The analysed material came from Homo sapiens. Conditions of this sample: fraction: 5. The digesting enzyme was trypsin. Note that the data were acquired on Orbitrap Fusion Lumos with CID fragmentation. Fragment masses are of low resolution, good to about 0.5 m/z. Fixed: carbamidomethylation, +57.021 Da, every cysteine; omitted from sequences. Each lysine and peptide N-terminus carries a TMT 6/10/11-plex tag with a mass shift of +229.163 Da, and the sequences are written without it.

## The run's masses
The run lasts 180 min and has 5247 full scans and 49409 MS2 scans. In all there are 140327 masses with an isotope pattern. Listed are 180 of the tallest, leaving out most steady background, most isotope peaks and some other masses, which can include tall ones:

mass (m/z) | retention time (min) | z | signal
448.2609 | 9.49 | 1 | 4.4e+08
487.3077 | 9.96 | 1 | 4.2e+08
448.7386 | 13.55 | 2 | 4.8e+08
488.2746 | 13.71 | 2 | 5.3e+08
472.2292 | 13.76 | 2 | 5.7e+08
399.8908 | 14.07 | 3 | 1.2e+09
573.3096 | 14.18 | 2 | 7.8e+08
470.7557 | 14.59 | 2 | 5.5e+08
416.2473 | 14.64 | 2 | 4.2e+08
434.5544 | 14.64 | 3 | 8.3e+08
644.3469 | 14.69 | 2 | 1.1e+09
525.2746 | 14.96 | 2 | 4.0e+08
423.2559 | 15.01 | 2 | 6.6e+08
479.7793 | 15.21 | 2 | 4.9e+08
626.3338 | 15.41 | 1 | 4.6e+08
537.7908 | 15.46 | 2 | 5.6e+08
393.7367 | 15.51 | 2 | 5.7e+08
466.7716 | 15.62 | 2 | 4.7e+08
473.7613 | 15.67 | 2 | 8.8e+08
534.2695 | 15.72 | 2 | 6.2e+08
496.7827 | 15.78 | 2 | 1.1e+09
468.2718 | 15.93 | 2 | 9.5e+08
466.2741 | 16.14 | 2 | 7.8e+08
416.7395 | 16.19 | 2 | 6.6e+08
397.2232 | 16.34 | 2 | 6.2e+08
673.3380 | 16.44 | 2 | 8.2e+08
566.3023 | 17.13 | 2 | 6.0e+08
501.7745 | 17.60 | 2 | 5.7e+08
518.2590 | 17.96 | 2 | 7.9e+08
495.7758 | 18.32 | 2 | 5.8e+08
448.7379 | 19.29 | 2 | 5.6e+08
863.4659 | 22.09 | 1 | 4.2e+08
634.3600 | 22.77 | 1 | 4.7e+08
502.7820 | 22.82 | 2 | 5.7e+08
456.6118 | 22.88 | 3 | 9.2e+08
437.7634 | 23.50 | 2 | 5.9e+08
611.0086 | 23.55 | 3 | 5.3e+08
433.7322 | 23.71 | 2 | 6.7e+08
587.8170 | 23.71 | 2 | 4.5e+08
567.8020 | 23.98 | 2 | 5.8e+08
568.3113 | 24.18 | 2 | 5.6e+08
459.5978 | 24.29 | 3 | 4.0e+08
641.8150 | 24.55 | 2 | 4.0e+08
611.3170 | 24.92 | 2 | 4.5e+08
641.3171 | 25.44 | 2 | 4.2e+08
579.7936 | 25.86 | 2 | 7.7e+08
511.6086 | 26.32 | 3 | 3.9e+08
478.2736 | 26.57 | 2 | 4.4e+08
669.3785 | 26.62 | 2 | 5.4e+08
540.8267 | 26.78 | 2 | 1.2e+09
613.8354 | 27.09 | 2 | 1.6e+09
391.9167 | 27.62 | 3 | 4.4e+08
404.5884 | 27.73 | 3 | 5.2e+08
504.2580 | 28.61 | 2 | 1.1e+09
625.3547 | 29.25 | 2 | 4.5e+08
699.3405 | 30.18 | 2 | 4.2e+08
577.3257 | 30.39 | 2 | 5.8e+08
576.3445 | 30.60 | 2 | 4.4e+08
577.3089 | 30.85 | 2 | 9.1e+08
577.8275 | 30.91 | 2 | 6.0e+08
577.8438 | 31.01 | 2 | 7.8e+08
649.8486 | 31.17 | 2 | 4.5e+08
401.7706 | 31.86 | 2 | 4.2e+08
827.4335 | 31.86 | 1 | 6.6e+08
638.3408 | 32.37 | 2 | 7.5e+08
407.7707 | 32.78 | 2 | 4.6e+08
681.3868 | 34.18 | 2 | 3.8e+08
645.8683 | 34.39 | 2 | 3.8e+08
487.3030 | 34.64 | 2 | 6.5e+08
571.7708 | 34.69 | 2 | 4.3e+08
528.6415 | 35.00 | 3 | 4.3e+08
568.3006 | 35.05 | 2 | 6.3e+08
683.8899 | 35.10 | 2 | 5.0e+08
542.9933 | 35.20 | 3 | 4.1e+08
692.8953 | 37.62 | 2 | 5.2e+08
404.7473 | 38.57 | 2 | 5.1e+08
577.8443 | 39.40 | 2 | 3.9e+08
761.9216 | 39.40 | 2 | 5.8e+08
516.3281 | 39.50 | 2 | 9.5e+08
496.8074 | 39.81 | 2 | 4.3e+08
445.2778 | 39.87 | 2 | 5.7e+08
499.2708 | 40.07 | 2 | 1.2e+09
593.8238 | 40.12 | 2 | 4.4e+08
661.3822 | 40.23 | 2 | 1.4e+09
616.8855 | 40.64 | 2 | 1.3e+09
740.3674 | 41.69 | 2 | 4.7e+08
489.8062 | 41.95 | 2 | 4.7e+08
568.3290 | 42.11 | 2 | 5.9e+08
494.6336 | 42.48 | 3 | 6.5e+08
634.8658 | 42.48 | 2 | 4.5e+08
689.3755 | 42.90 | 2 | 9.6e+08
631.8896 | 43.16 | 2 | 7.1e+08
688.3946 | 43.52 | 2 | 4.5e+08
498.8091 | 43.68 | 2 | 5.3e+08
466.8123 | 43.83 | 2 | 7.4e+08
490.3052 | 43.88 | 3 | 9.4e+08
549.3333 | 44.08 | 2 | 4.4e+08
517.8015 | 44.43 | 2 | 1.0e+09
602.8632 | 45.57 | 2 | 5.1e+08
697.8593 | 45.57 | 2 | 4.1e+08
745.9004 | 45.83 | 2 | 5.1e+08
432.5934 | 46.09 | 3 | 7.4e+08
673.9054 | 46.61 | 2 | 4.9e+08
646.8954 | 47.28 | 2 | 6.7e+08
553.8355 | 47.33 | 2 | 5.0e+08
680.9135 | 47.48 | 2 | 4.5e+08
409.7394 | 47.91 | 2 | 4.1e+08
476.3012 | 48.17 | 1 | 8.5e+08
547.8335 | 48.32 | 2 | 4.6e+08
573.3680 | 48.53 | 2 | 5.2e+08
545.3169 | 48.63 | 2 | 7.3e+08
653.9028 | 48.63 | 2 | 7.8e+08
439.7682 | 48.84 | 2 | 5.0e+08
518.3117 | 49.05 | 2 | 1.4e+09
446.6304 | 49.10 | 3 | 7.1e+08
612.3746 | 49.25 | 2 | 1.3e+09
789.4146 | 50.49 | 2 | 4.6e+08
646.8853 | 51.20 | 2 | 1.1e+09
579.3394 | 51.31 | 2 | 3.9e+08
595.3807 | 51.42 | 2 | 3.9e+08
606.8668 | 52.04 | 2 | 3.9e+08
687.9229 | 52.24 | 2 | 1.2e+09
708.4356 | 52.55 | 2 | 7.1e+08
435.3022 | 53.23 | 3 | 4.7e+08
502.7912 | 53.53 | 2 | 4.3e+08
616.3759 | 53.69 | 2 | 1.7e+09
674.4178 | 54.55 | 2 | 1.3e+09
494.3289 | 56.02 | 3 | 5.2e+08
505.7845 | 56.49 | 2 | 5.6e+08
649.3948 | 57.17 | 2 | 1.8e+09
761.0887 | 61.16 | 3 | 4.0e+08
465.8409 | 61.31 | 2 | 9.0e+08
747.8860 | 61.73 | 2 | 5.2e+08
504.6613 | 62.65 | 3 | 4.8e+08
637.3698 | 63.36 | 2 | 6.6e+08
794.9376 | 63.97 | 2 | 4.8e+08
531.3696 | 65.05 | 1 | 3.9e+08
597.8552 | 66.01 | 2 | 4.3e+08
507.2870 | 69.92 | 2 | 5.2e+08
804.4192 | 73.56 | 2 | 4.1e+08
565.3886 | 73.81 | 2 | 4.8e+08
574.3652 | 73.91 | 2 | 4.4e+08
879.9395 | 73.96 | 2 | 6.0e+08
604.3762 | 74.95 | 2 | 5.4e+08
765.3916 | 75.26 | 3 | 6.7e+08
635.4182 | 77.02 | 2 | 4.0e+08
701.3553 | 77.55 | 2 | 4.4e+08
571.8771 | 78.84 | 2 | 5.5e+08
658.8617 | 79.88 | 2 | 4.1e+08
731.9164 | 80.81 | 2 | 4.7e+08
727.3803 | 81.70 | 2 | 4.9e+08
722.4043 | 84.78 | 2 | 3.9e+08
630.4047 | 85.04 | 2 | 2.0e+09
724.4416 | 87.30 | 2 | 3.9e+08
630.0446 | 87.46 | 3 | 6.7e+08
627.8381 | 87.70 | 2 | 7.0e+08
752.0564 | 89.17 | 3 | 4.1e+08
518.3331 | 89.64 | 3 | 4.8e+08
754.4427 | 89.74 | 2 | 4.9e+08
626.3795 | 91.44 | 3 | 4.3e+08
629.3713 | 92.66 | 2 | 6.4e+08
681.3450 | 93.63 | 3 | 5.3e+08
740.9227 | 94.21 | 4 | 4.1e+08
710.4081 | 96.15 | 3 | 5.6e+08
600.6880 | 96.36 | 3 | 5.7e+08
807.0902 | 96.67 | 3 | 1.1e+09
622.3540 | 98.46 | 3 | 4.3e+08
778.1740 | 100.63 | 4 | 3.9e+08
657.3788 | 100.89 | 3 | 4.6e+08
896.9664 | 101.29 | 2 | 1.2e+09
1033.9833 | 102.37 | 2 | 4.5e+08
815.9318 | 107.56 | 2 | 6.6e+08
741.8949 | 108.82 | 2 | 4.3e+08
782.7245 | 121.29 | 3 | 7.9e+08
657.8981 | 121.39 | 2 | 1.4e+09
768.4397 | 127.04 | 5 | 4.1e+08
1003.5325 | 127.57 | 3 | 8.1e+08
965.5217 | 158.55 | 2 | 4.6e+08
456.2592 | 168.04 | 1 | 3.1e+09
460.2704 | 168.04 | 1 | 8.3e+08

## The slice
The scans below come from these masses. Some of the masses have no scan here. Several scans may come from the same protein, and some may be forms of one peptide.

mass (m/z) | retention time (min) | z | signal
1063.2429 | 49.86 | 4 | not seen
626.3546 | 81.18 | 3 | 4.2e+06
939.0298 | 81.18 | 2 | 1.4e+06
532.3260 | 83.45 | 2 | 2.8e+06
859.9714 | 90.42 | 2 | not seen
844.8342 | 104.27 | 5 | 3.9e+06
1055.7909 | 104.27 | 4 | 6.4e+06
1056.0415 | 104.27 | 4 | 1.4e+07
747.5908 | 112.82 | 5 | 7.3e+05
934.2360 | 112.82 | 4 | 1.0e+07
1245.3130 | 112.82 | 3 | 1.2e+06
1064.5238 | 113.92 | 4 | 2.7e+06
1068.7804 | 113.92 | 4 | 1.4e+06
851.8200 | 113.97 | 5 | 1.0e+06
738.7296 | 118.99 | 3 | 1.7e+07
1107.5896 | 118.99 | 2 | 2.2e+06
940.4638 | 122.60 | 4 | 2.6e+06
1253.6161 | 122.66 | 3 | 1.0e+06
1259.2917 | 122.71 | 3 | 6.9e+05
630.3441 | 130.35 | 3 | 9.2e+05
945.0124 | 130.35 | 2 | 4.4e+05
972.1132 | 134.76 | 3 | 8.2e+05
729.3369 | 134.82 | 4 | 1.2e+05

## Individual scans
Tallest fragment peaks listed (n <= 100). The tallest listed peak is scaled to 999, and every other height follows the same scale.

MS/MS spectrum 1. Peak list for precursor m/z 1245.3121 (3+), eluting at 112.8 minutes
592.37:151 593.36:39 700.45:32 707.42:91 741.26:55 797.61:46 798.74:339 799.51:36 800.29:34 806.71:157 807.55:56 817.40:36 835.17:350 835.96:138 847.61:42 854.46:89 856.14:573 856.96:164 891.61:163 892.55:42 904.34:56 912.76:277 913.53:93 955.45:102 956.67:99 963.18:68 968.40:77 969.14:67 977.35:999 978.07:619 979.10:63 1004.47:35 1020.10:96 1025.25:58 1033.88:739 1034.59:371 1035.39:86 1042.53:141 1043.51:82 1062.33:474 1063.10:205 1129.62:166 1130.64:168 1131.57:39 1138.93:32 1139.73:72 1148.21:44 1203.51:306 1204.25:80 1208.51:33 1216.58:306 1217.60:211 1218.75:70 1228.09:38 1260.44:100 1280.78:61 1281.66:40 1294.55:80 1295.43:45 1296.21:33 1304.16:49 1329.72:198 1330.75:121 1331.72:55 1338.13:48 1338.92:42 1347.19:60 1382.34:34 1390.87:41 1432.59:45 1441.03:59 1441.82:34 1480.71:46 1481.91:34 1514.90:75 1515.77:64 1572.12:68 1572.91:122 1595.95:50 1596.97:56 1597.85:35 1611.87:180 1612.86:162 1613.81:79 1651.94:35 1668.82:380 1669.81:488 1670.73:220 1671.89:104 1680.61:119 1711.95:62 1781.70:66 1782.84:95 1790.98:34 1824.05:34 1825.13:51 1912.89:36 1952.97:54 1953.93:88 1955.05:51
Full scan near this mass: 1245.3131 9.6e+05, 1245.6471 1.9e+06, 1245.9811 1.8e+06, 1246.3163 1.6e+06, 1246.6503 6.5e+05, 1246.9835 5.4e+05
Suggested sequence: KISENSYSLDDLEIGPGQLSSSTFDSEK (0.99)
Protein: LIM domain and actin-binding protein 1 (LIMA1, Q9UHB6)
Peak annotations: 977.35 -> b13^2+, 1033.88 -> b14^2+, 856.14 -> b11^2+, 1669.81 -> y14 13C, 1062.33 -> b15^2+, 1668.82 -> y14, 835.17 -> y14^2+, 798.74 -> b10^2+, 1203.51 -> b18^2+, 1216.58 -> y9, 912.76 -> b12^2+, 1217.60 -> y9 13C, 1329.72 -> y10, 1611.87 -> y13, 1129.62 -> y8, 891.61 -> y15^2+, 1612.86 -> y13 13C, 806.71 -> y13^2+, 592.37 -> y3, 1042.53 -> y7, 1330.75 -> y10 13C, 955.45 -> y6, 707.42 -> y4, 854.46 -> y5, 1043.51 -> y7 13C, 1280.78 -> b7, 1596.97 -> b10 13C, 1952.97 -> b13, 1595.95 -> b10, 1281.66 -> b7 13C, 593.36 -> y3 13C, 1824.05 -> b12, 700.45 -> b2

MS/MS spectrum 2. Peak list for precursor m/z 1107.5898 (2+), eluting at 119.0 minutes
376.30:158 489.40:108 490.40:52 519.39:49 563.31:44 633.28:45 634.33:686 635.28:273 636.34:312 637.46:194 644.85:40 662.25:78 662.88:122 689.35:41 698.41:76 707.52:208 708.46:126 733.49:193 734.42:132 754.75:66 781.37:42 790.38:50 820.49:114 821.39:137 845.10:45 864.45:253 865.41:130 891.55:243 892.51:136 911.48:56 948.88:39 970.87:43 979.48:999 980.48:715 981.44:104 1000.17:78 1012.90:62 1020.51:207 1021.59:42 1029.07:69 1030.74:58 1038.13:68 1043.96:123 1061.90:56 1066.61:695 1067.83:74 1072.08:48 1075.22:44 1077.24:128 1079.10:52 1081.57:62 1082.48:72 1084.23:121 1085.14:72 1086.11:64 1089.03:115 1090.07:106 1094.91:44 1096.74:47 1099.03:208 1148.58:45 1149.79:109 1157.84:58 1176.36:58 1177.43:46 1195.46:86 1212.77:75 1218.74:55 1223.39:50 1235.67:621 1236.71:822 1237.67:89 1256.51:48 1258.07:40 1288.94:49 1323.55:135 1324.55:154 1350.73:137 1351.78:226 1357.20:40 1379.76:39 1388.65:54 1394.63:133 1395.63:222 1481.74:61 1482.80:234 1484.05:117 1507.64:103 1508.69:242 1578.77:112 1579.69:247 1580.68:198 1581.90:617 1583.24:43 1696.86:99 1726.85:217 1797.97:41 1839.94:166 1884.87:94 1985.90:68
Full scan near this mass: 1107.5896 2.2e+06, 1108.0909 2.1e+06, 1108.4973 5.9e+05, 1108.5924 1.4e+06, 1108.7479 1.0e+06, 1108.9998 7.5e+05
Suggested sequence: TSTDVMDSQEALAFLK (0.99)
Protein: Schlafen family member 5 (SLFN5, Q08AF3)
Peak annotations: 979.48 -> b7, 980.48 -> b7 13C, 1066.61 -> b8, 634.33 -> b4, 1235.67 -> y9, 636.34 -> y3, 635.28 -> b4 13C, 864.45 -> b6, 891.55 -> y6, 707.52 -> y4, 1020.51 -> y7, 733.49 -> b5, 376.30 -> y1, 1350.73 -> y10, 892.51 -> y6 13C, 1323.55 -> b10, 1394.63 -> b11, 865.41 -> b6 13C, 708.46 -> y4 13C, 820.49 -> y5, 1578.77 -> b13, 489.40 -> y2, 1507.64 -> b12, 1481.74 -> y11, 1218.74 -> y9-NH3, 519.39 -> b3, 1148.58 -> y8, 1021.59 -> y7 13C

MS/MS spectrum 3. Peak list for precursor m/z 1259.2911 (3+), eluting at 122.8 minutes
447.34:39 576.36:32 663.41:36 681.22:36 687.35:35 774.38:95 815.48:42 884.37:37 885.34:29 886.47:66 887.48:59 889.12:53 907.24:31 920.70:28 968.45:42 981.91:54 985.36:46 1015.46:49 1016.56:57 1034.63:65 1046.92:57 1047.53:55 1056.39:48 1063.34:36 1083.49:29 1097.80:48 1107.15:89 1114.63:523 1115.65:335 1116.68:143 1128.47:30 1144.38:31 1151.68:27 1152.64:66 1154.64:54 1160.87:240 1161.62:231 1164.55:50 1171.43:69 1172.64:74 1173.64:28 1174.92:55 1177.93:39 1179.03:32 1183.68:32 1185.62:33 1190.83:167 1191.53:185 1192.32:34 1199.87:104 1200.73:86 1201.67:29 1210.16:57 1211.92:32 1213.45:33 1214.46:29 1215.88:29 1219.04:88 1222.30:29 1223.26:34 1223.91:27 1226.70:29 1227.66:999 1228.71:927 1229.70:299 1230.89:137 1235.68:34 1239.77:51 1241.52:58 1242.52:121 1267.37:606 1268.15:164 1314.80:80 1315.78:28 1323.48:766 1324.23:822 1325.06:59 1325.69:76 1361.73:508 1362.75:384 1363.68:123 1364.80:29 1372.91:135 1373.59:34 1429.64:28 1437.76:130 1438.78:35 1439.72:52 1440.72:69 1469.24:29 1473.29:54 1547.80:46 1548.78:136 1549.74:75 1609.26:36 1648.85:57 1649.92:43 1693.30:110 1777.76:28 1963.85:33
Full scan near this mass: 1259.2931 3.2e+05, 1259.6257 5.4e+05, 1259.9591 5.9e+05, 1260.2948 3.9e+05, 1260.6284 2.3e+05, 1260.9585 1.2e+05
Suggested sequence: QESLQAEVIPDPM(+15.99)EGEQTWPTEEELSEAK picked at isotope +1 (0.80); or QESLQAEVIPDPM(+15.99)EGEQ(+0.98)TWPTEEELSEAK (0.05)
A deamidated peptide is hard to tell from a heavier isotope of the unmodified one.
Protein: Pre-rRNA-processing protein TSR1 homolog (TSR1, Q2NL82)
Peak annotations, assuming the first: 1227.66 -> b9, 1228.71 -> b9 13C, 1114.63 -> b8 or b18^2+, 1361.73 -> y10, 1362.75 -> y10 13C, 774.38 -> y11^2+, 886.47 -> b6, 1034.63 -> y7, 1648.85 -> y12, 1016.56 -> y7-H2O, 981.91 -> y15^2+, 1439.72 -> b11, 1015.46 -> b7, 1547.80 -> y11, 1649.92 -> y12 13C, 815.48 -> b5, 447.34 -> y2, 663.41 -> y4, 687.35 -> b4, 576.36 -> y3

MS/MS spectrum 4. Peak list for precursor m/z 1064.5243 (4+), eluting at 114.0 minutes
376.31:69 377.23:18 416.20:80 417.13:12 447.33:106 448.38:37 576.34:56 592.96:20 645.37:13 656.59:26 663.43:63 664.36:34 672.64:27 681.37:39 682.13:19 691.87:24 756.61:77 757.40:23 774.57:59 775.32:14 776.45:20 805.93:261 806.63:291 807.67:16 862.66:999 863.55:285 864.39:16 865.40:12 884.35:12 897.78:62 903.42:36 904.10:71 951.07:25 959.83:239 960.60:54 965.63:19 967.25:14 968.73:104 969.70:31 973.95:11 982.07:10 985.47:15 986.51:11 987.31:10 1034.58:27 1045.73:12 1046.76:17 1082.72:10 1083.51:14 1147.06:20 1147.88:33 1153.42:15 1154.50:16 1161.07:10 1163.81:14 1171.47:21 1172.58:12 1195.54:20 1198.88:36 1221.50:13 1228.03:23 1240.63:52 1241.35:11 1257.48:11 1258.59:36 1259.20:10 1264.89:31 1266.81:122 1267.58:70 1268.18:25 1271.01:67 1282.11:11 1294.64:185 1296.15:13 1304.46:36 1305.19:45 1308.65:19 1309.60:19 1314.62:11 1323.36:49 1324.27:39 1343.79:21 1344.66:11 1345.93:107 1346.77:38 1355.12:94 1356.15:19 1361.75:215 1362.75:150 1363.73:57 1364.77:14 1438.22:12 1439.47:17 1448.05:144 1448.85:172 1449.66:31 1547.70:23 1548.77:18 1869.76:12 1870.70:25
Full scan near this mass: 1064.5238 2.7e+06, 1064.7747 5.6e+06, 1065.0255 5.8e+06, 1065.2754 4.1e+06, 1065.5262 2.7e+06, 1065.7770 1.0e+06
Suggested sequence: ADPGRQESLQAEVIPDPMEGEQTWPTEEELSEAK (0.99)
Protein: Pre-rRNA-processing protein TSR1 homolog (TSR1, Q2NL82)
Peak annotations: 862.66 -> b14^2+, 805.93 -> b13^2+, 1361.75 -> y10, 1294.64 -> b10-NH3, 1362.75 -> y10 13C, 1448.05 -> b24^2+, 1266.81 -> y20^2+, 1345.93 -> b23-H2O^2+, 447.33 -> y2, 968.73 -> b16^2+, 1355.12 -> b23^2+, 416.20 -> b2, 756.61 -> b12^2+, 376.31 -> y1, 663.43 -> y4, 774.57 -> y11^2+, 576.34 -> y3, 1323.36 -> y21^2+, 681.37 -> y10^2+, 448.38 -> y2 13C, 664.36 -> y4 13C, 1034.58 -> y7, 656.59 -> b10^2+, 691.87 -> b11^2+, 1547.70 -> y11, 1343.79 -> y10-H2O, 1147.06 -> b19^2+, 377.23 -> y1 13C, 1548.77 -> y11 13C, 417.13 -> b2 13C, 1344.66 -> y10-H2O 13C

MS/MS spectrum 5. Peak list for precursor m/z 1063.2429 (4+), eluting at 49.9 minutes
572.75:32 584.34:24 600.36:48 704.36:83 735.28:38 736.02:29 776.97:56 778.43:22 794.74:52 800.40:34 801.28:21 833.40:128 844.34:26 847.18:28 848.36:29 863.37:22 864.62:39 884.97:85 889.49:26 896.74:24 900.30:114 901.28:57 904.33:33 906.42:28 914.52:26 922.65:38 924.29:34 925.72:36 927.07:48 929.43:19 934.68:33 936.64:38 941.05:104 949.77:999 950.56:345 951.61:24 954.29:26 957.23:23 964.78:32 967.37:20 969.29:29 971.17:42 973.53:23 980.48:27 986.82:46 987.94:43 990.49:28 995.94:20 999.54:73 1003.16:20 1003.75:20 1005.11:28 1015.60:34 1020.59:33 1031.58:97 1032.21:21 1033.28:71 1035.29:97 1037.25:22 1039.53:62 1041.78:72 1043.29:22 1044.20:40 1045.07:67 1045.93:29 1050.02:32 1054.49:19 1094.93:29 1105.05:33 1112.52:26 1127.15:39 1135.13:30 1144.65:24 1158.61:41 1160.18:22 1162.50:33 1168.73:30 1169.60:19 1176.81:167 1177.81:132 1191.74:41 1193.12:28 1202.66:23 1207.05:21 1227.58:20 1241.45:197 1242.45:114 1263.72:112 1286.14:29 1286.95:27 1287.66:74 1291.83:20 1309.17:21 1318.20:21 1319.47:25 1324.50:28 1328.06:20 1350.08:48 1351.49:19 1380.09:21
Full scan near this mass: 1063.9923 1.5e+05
Suggested sequence: no reliable match

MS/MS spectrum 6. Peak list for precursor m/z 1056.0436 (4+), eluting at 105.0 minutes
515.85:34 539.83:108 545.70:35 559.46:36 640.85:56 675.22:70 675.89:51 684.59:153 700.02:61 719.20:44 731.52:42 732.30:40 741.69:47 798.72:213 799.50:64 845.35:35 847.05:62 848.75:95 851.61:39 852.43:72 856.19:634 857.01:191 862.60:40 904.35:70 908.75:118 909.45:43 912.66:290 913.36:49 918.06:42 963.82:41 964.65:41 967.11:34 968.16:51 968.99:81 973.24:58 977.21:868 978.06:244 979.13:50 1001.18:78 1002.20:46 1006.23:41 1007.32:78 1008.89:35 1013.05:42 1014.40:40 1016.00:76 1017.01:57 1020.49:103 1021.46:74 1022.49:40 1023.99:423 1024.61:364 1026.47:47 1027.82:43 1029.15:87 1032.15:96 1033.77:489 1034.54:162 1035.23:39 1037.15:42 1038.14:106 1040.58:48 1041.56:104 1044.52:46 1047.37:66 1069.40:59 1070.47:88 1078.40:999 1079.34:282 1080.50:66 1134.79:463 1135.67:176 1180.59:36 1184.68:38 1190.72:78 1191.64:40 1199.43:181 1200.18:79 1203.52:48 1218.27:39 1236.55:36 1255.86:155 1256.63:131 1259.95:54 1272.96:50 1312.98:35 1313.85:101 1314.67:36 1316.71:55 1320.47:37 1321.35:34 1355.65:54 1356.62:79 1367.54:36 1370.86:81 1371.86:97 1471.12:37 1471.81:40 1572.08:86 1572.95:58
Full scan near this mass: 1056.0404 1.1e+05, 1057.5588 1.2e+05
Suggested sequence: KISENSYSLDDLEIGPGQLSSSTFDSEKNESR picked at isotope +1 (0.95)
Protein: LIM domain and actin-binding protein 1 (LIMA1, Q9UHB6)
Peak annotations: 1078.40 -> y7 or y18^2+, 977.21 -> b13^2+, 856.19 -> b11^2+, 1033.77 -> b14^2+, 1134.79 -> y19^2+, 912.66 -> b12^2+, 798.72 -> b10^2+, 1199.43 -> y20^2+, 1255.86 -> y21^2+, 684.59 -> b8^2+, 908.75 -> y14^2+ or y23-NH3^3+, 539.83 -> y7^2+, 1572.08 -> b25^2+, 1370.86 -> y23^2+, 1001.18 -> y16^2+, 862.60 -> y5

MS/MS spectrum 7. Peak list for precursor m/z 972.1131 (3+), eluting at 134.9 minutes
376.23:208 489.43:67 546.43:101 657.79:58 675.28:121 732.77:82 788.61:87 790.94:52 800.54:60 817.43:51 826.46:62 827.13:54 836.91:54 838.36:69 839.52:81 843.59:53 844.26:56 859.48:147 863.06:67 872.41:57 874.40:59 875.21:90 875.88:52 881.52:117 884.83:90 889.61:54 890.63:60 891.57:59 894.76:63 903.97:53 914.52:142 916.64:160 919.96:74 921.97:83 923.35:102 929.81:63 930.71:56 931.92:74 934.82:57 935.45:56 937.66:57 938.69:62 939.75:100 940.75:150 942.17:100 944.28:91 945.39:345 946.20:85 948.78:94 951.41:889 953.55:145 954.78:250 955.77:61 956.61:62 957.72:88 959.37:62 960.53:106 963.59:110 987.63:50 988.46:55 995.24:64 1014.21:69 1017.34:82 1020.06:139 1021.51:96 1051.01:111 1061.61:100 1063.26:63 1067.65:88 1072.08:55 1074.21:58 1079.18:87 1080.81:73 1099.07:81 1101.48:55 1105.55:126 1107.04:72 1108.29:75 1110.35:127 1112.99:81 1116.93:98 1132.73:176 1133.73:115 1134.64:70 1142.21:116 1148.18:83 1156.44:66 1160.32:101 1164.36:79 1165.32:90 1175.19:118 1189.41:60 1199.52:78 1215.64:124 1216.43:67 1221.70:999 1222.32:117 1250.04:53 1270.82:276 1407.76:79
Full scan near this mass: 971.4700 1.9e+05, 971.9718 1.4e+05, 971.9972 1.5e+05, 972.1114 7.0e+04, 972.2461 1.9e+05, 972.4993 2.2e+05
Suggested sequence: DPDMAMEICATDAVDDMEEGLK (0.90)
Protein: Pre-rRNA-processing protein TSR1 homolog (TSR1, Q2NL82)
Peak annotations: 376.23 -> y1, 1132.73 -> b8, 675.28 -> y4, 1133.73 -> b8 13C, 546.43 -> y3, 948.78 -> y15^2+, 732.77 -> b11^2+, 489.43 -> y2, 890.63 -> b6, 872.41 -> b6-H2O, 935.45 -> y6

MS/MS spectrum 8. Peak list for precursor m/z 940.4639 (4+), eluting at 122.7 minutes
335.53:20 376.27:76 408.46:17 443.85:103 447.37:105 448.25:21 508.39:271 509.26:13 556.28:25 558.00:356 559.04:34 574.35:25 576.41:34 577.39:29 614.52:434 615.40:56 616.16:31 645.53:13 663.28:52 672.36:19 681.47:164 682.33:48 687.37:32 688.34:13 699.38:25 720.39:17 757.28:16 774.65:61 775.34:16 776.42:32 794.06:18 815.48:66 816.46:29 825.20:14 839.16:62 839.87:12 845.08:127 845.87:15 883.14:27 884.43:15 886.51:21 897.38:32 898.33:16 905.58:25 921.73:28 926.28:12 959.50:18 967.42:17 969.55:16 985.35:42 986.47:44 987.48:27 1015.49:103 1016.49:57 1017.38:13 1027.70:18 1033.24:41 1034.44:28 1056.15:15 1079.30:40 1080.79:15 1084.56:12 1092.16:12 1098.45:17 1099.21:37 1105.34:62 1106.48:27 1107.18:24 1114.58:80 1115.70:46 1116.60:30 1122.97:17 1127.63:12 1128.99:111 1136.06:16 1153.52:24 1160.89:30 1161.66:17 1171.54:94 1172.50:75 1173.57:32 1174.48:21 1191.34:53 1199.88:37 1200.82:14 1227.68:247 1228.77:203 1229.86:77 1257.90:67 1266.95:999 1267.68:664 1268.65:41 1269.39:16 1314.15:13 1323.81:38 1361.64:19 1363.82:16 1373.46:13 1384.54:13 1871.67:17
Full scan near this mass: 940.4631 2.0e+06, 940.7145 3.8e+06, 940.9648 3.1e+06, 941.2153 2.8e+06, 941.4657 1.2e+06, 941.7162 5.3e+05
Relative to scan 4, this peptide measures about 496.24 Da lighter. Shared peaks include that scan's y1, y2, y3, y10^2+ and y20^2+. Moved by the same mass, divided by the ion's charge: scan 4's b11^2+ to 443.85 (b6^2+ here), b12^2+ to 508.39 (b7^2+ here), b13^2+ to 558.00 (b8^2+ here), b14^2+ to 614.52 (b9^2+ here).
Suggested sequence: QESLQAEVIPDPMEGEQTWPTEEELSEAK (0.99)
Protein: Pre-rRNA-processing protein TSR1 homolog (TSR1, Q2NL82)
Peak annotations: 1266.95 -> y20^2+, 614.52 -> b9^2+, 558.00 -> b8^2+, 508.39 -> b7^2+, 1227.68 -> b9, 1228.77 -> b9 13C, 681.47 -> y10^2+, 447.37 -> y2, 1015.49 -> b7, 443.85 -> b6^2+, 1114.58 -> b8, 376.27 -> y1, 815.48 -> b5, 1115.70 -> b8 13C, 576.41 -> y3, 776.42 -> y5, 687.37 -> b4, 816.46 -> b5 13C, 905.58 -> y6, 556.28 -> b3-H2O, 574.35 -> b3, 448.25 -> y2 13C, 886.51 -> b6, 688.34 -> b4 13C

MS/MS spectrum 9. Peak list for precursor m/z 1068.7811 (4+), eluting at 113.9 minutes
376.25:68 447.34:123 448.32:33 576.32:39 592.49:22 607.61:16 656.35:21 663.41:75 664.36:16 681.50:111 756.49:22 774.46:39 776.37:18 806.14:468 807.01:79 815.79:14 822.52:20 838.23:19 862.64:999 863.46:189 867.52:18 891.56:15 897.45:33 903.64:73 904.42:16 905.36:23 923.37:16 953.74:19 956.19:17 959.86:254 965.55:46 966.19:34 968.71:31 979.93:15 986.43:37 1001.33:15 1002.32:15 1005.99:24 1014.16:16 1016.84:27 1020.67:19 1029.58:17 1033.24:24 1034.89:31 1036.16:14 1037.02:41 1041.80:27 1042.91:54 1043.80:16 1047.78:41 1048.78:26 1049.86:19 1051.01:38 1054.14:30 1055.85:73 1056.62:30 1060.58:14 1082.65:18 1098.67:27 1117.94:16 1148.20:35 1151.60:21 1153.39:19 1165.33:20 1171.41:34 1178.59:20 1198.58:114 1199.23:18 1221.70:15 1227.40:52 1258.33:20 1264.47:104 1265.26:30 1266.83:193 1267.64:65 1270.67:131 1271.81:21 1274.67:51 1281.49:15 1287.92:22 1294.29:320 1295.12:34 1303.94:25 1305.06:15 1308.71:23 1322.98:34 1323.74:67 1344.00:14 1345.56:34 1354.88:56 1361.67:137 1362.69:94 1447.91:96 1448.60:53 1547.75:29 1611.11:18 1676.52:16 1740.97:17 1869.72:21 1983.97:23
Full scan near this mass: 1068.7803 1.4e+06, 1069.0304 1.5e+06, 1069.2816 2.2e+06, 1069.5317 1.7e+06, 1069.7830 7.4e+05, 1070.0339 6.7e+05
Suggested sequence: ADPGRQESLQAEVIPDPM(+15.99)EGEQTWPTEEELSEAK picked at isotope +1 (0.90)
Protein: Pre-rRNA-processing protein TSR1 homolog (TSR1, Q2NL82)
Peak annotations: 862.64 -> b14^2+, 806.14 -> b13^2+, 1361.67 -> y10, 447.34 -> y2, 681.50 -> y10^2+, 1264.47 -> y9, 663.41 -> y4, 376.25 -> y1, 1274.67 -> y20^2+, 965.55 -> b7-H2O, 576.32 -> y3, 774.46 -> y11^2+, 448.32 -> y2 13C, 1547.75 -> y11, 905.36 -> y6, 756.49 -> b12^2+, 592.49 -> b9^2+, 656.35 -> b10^2+, 664.36 -> y4 13C

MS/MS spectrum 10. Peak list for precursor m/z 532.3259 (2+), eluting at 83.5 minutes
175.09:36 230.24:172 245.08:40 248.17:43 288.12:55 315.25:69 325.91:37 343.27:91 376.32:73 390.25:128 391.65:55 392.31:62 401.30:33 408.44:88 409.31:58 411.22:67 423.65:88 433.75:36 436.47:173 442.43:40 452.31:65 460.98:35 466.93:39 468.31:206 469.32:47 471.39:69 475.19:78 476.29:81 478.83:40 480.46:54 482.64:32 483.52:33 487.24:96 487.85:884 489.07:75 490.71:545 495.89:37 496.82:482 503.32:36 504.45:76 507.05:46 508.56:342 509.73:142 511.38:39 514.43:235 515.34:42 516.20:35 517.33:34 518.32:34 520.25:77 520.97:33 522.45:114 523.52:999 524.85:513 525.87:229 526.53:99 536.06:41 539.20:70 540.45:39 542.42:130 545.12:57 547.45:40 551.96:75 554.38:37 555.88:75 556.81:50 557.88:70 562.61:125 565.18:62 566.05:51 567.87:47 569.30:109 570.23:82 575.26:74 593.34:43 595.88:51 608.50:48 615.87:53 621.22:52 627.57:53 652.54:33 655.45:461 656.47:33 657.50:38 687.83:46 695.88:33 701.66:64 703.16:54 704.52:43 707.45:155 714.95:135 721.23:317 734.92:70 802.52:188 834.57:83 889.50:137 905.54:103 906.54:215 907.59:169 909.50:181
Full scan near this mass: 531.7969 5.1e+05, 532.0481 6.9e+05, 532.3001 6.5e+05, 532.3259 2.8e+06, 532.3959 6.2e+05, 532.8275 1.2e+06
Suggested sequence: LQAIFSR (0.75); or other (0.25)
Protein: Peroxisomal ATPase PEX6 (PEX6, Q13608), if the peptide is right
Peak annotations: 523.52 -> prec-H2O^2+, 655.45 -> b4, 721.23 -> y6, 514.43 -> a3, 802.52 -> b5, 889.50 -> b6, 542.42 -> b3, 522.45 -> y4, 343.27 -> b1, 471.39 -> b2, 315.25 -> a1, 593.34 -> y5, 175.09 -> y1, 656.47 -> b4 13C

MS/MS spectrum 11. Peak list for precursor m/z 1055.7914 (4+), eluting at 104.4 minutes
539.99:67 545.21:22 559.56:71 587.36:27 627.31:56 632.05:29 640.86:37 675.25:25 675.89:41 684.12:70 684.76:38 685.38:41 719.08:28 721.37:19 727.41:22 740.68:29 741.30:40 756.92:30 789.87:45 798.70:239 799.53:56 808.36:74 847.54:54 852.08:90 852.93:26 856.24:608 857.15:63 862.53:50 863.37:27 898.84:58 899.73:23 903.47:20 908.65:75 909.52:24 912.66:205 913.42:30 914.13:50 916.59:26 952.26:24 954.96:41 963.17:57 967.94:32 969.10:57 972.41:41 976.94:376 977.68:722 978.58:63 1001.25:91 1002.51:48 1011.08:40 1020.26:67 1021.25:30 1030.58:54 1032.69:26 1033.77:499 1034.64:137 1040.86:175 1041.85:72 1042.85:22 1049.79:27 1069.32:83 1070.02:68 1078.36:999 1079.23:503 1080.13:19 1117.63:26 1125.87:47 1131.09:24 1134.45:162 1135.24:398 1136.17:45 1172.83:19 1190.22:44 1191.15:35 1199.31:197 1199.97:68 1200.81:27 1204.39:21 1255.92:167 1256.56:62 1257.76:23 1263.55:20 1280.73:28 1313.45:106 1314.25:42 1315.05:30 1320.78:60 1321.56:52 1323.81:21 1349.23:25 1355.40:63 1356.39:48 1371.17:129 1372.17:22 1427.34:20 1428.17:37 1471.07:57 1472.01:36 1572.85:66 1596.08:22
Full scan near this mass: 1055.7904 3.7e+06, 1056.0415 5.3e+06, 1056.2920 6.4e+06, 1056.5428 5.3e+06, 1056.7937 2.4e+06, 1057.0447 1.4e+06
Relative to scan 1, this peptide measures about 486.22 Da heavier. Recurring here: that scan's b7, b10^2+, b11^2+, b12^2+, b13^2+ and b14^2+. Moved by the same mass, divided by the ion's charge: that scan's y15^2+ to 1134.45 (y19^2+ here).
Suggested sequence: KISENSYSLDDLEIGPGQLSSSTFDSEKNESR (0.99)
Protein: LIM domain and actin-binding protein 1 (LIMA1, Q9UHB6)
Peak annotations: 1078.36 -> y18^2+ or y7, 856.24 -> b11^2+, 1033.77 -> b14^2+, 976.94 -> b13^2+, 798.70 -> b10^2+, 912.66 -> b12^2+, 1199.31 -> y20^2+, 1040.86 -> y17-H2O^2+ or y17-NH3^2+, 1255.92 -> y21^2+, 1134.45 -> y19^2+, 1313.45 -> y22^2+, 1001.25 -> y16^2+, 852.08 -> y13^2+, 1069.32 -> y18-H2O^2+ or y18-NH3^2+, 1030.58 -> b5, 862.53 -> y5, 1280.73 -> b7, 587.36 -> b1, 863.37 -> y5 13C, 916.59 -> b4, 1117.63 -> b6

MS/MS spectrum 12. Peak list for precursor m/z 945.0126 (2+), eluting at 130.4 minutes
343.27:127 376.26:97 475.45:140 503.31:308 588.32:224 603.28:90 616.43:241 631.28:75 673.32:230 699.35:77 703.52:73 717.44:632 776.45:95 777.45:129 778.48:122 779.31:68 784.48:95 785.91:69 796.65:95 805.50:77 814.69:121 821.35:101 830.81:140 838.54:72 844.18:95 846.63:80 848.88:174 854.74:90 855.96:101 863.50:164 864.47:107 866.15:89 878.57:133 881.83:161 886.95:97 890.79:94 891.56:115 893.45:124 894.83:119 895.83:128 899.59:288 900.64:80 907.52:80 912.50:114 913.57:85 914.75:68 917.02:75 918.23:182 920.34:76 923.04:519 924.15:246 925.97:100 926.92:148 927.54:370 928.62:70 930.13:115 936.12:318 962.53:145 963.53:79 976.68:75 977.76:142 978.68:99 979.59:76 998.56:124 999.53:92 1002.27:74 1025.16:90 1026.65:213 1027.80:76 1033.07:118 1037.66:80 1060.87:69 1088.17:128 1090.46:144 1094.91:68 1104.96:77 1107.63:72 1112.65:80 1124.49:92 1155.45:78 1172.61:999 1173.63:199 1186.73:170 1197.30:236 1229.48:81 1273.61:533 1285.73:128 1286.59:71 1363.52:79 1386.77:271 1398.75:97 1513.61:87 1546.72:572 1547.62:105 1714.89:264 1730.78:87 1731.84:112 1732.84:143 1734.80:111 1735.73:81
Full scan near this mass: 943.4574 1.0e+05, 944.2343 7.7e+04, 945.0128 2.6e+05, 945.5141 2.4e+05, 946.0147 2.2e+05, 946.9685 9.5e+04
Suggested sequence: LCITPLVCVLNSDR (0.99)
Protein: Schlafen family member 5 (SLFN5, Q08AF3)
Peak annotations: 1172.61 -> y10, 717.44 -> b4, 1546.72 -> y13, 1273.61 -> y11, 927.54 -> b6, 936.12 -> prec-H2O^2+, 503.31 -> b2, 899.59 -> a6, 1386.77 -> y12, 1714.89 -> b13, 616.43 -> b3, 588.32 -> a3, 1026.65 -> b7, 1173.63 -> y10 13C, 1186.73 -> b8, 863.50 -> y7, 962.53 -> y8, 1285.73 -> b9, 343.27 -> b1, 864.47 -> y7 13C, 1547.62 -> y13 13C, 1398.75 -> b10, 963.53 -> y8 13C, 699.35 -> b4-H2O, 1027.80 -> b7 13C, 703.52 -> y6, 1286.59 -> b9 13C, 928.62 -> b6 13C

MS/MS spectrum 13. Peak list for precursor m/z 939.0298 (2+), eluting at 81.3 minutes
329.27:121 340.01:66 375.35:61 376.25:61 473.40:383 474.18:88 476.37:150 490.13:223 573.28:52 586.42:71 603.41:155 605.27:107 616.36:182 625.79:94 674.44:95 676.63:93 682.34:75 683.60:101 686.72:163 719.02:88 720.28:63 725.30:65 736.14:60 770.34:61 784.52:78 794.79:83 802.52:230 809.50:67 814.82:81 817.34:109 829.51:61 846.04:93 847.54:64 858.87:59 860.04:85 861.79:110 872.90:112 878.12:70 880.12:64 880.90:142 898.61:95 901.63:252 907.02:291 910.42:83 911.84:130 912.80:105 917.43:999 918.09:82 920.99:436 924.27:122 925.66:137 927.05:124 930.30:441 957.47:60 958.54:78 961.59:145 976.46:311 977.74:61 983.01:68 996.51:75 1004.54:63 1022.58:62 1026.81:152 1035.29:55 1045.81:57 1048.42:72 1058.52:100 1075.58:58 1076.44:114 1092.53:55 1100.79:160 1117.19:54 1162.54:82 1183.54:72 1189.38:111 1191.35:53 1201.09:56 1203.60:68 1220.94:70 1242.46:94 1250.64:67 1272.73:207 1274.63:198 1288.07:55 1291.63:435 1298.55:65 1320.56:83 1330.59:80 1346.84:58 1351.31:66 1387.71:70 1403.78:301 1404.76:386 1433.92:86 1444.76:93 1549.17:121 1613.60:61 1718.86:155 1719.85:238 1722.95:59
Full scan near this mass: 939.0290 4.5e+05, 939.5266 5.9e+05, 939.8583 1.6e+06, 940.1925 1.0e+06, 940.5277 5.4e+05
Suggested sequence: VFENQEVQAIGGK (0.99)
Protein: Cell cycle checkpoint protein RAD17 (RAD17, O75943)
Peak annotations: 930.30 -> prec-H2O^2+, 473.40 -> y3-NH3, 976.46 -> b6, 901.63 -> y7, 802.52 -> y6, 1272.73 -> y10, 1274.63 -> b9, 603.41 -> y4, 476.37 -> b2, 329.27 -> b1, 605.27 -> b3, 1058.52 -> b7-NH3, 674.44 -> y5, 1444.76 -> b11, 958.54 -> b6-H2O, 784.52 -> y6-H2O, 586.42 -> y4-NH3, 1387.71 -> b10, 1203.60 -> b8, 847.54 -> b5, 829.51 -> b5-H2O, 376.25 -> y1, 1075.58 -> b7

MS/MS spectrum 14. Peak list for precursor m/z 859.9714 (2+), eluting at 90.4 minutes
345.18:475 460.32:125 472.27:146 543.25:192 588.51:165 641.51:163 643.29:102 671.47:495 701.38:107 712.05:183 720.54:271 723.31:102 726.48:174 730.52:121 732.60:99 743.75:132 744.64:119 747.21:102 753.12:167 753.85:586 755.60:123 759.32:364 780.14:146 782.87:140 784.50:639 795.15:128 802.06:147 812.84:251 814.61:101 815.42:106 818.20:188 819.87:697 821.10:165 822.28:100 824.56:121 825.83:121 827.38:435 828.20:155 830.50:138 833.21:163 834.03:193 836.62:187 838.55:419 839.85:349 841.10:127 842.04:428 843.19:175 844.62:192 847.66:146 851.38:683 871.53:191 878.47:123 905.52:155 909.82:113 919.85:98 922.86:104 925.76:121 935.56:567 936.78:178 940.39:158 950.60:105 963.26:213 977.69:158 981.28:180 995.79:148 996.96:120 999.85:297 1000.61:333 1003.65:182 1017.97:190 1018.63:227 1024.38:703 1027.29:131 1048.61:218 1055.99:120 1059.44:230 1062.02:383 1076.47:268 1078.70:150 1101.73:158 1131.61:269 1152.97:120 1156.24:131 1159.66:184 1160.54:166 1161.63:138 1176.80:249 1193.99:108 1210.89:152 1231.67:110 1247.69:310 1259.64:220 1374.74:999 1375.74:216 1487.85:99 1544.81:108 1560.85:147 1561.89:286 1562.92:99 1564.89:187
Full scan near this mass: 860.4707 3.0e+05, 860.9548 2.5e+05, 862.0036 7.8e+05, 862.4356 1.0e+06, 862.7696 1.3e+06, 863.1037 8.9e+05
Suggested sequence: NQAQISFIQDIGR (0.99)
Protein: Cell cycle checkpoint protein RAD17 (RAD17, O75943)
Peak annotations: 1374.74 -> b10, 851.38 -> prec-H2O^2+, 784.50 -> b5, 935.56 -> y8, 671.47 -> b4, 345.18 -> y3, 1000.61 -> b7-H2O, 1247.69 -> y11, 1131.61 -> b8, 1176.80 -> y10, 1018.63 -> b7, 1259.64 -> b9, 1048.61 -> y9, 1375.74 -> y12, 543.25 -> b3, 871.53 -> b6, 1159.66 -> y10-NH3, 1160.54 -> y10-NH3 13C, 472.27 -> b2, 830.50 -> y7-H2O, 460.32 -> y4, 1544.81 -> b12, 701.38 -> y6, 1487.85 -> b11

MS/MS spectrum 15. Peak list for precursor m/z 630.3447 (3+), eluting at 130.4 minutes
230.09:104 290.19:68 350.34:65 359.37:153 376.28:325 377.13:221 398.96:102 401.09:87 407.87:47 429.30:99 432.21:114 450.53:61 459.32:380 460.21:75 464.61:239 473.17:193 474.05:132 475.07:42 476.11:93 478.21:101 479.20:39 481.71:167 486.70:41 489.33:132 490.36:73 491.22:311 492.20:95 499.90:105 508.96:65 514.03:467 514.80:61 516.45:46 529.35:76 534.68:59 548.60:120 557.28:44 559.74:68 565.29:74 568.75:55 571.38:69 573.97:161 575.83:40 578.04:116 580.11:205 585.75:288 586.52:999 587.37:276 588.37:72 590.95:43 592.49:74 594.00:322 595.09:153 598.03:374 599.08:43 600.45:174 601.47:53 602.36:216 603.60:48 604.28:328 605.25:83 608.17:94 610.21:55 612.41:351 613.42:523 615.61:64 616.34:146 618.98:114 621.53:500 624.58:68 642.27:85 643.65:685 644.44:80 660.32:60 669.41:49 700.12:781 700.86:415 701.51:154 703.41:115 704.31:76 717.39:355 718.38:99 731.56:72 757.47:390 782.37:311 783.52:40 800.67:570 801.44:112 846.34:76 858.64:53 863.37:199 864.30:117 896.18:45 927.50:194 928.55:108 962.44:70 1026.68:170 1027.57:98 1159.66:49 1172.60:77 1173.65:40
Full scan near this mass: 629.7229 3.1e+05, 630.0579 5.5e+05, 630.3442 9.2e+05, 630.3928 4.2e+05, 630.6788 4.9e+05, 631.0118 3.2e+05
The same neutral mass as scan 12, at another charge and at about the same time. Shared peaks include scan 12's b3, b4, b6, b7, y6, y7, y8 and y10.
Suggested sequence: LCITPLVCVLNSDR (0.99)
Protein: Schlafen family member 5 (SLFN5, Q08AF3)
Peak annotations: 700.12 -> b10^2+, 643.65 -> b9^2+, 800.67 -> b12^2+, 514.03 -> b7^2+, 717.39 -> b4, 604.28 -> y5, 594.00 -> b8^2+, 491.22 -> y4, 377.13 -> y3, 863.37 -> y7, 927.50 -> b6, 1026.68 -> b7, 481.71 -> y8^2+, 616.34 -> b3, 864.30 -> y7 13C, 703.41 -> y6, 432.21 -> y7^2+, 928.55 -> b6 13C, 718.38 -> b4 13C, 1027.57 -> b7 13C, 492.20 -> y4 13C, 605.25 -> y5 13C, 1172.60 -> y10, 846.34 -> y7-NH3, 962.44 -> y8, 290.19 -> y2, 1173.65 -> y10 13C

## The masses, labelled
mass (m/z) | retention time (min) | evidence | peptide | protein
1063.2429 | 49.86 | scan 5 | unknown | -
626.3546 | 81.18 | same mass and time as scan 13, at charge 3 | VFENQEVQAIGGK | RAD17
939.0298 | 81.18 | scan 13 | VFENQEVQAIGGK | RAD17
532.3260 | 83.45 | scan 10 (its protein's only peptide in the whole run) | LQAIFSR (uncertain) | PEX6, if the peptide is right (rests on one peptide)
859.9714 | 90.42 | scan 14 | NQAQISFIQDIGR | RAD17
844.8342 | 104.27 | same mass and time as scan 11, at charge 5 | KISENSYSLDDLEIGPGQLSSSTFDSEKNESR | LIMA1
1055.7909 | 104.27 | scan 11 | KISENSYSLDDLEIGPGQLSSSTFDSEKNESR | LIMA1
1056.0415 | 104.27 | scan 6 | KISENSYSLDDLEIGPGQLSSSTFDSEKNESR picked at isotope +1 | LIMA1
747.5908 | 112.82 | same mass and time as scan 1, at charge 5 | KISENSYSLDDLEIGPGQLSSSTFDSEK | LIMA1
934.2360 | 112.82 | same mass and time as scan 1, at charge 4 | KISENSYSLDDLEIGPGQLSSSTFDSEK | LIMA1
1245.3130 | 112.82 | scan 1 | KISENSYSLDDLEIGPGQLSSSTFDSEK | LIMA1
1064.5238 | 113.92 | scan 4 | ADPGRQESLQAEVIPDPMEGEQTWPTEEELSEAK | TSR1
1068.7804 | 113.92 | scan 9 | ADPGRQESLQAEVIPDPM(+15.99)EGEQTWPTEEELSEAK picked at isotope +1 | TSR1
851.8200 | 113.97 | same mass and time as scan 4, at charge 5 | ADPGRQESLQAEVIPDPMEGEQTWPTEEELSEAK | TSR1
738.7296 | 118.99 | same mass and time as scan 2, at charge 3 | TSTDVMDSQEALAFLK | SLFN5
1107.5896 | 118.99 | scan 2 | TSTDVMDSQEALAFLK | SLFN5
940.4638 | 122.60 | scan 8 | QESLQAEVIPDPMEGEQTWPTEEELSEAK | TSR1
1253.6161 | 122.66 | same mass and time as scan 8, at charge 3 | QESLQAEVIPDPMEGEQTWPTEEELSEAK | TSR1
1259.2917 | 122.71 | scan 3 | QESLQAEVIPDPM(+15.99)EGEQTWPTEEELSEAK picked at isotope +1 (uncertain) | TSR1
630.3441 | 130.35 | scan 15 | LCITPLVCVLNSDR | SLFN5
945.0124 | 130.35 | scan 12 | LCITPLVCVLNSDR | SLFN5
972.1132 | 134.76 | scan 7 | DPDMAMEICATDAVDDMEEGLK | TSR1
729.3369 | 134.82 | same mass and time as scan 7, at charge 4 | DPDMAMEICATDAVDDMEEGLK | TSR1

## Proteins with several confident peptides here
- Scans 1, 6 and 11: 2 peptides of LIM domain and actin-binding protein 1 (LIMA1, Q9UHB6). These scans cover residues 223-254 of its 759 residues.
- Scans 2, 12 and 15: 2 peptides of Schlafen family member 5 (SLFN5, Q08AF3). These scans cover residues 123-138 and 488-501 of its 891 residues.
- Scans 3, 4, 7, 8 and 9: 3 peptides of Pre-rRNA-processing protein TSR1 homolog (TSR1, Q2NL82). These scans cover residues 321-342 and 347-380 of its 804 residues.
- Scans 13 and 14: 2 peptides of Cell cycle checkpoint protein RAD17 (RAD17, O75943). These scans cover residues 378-390 and 574-586 of its 681 residues.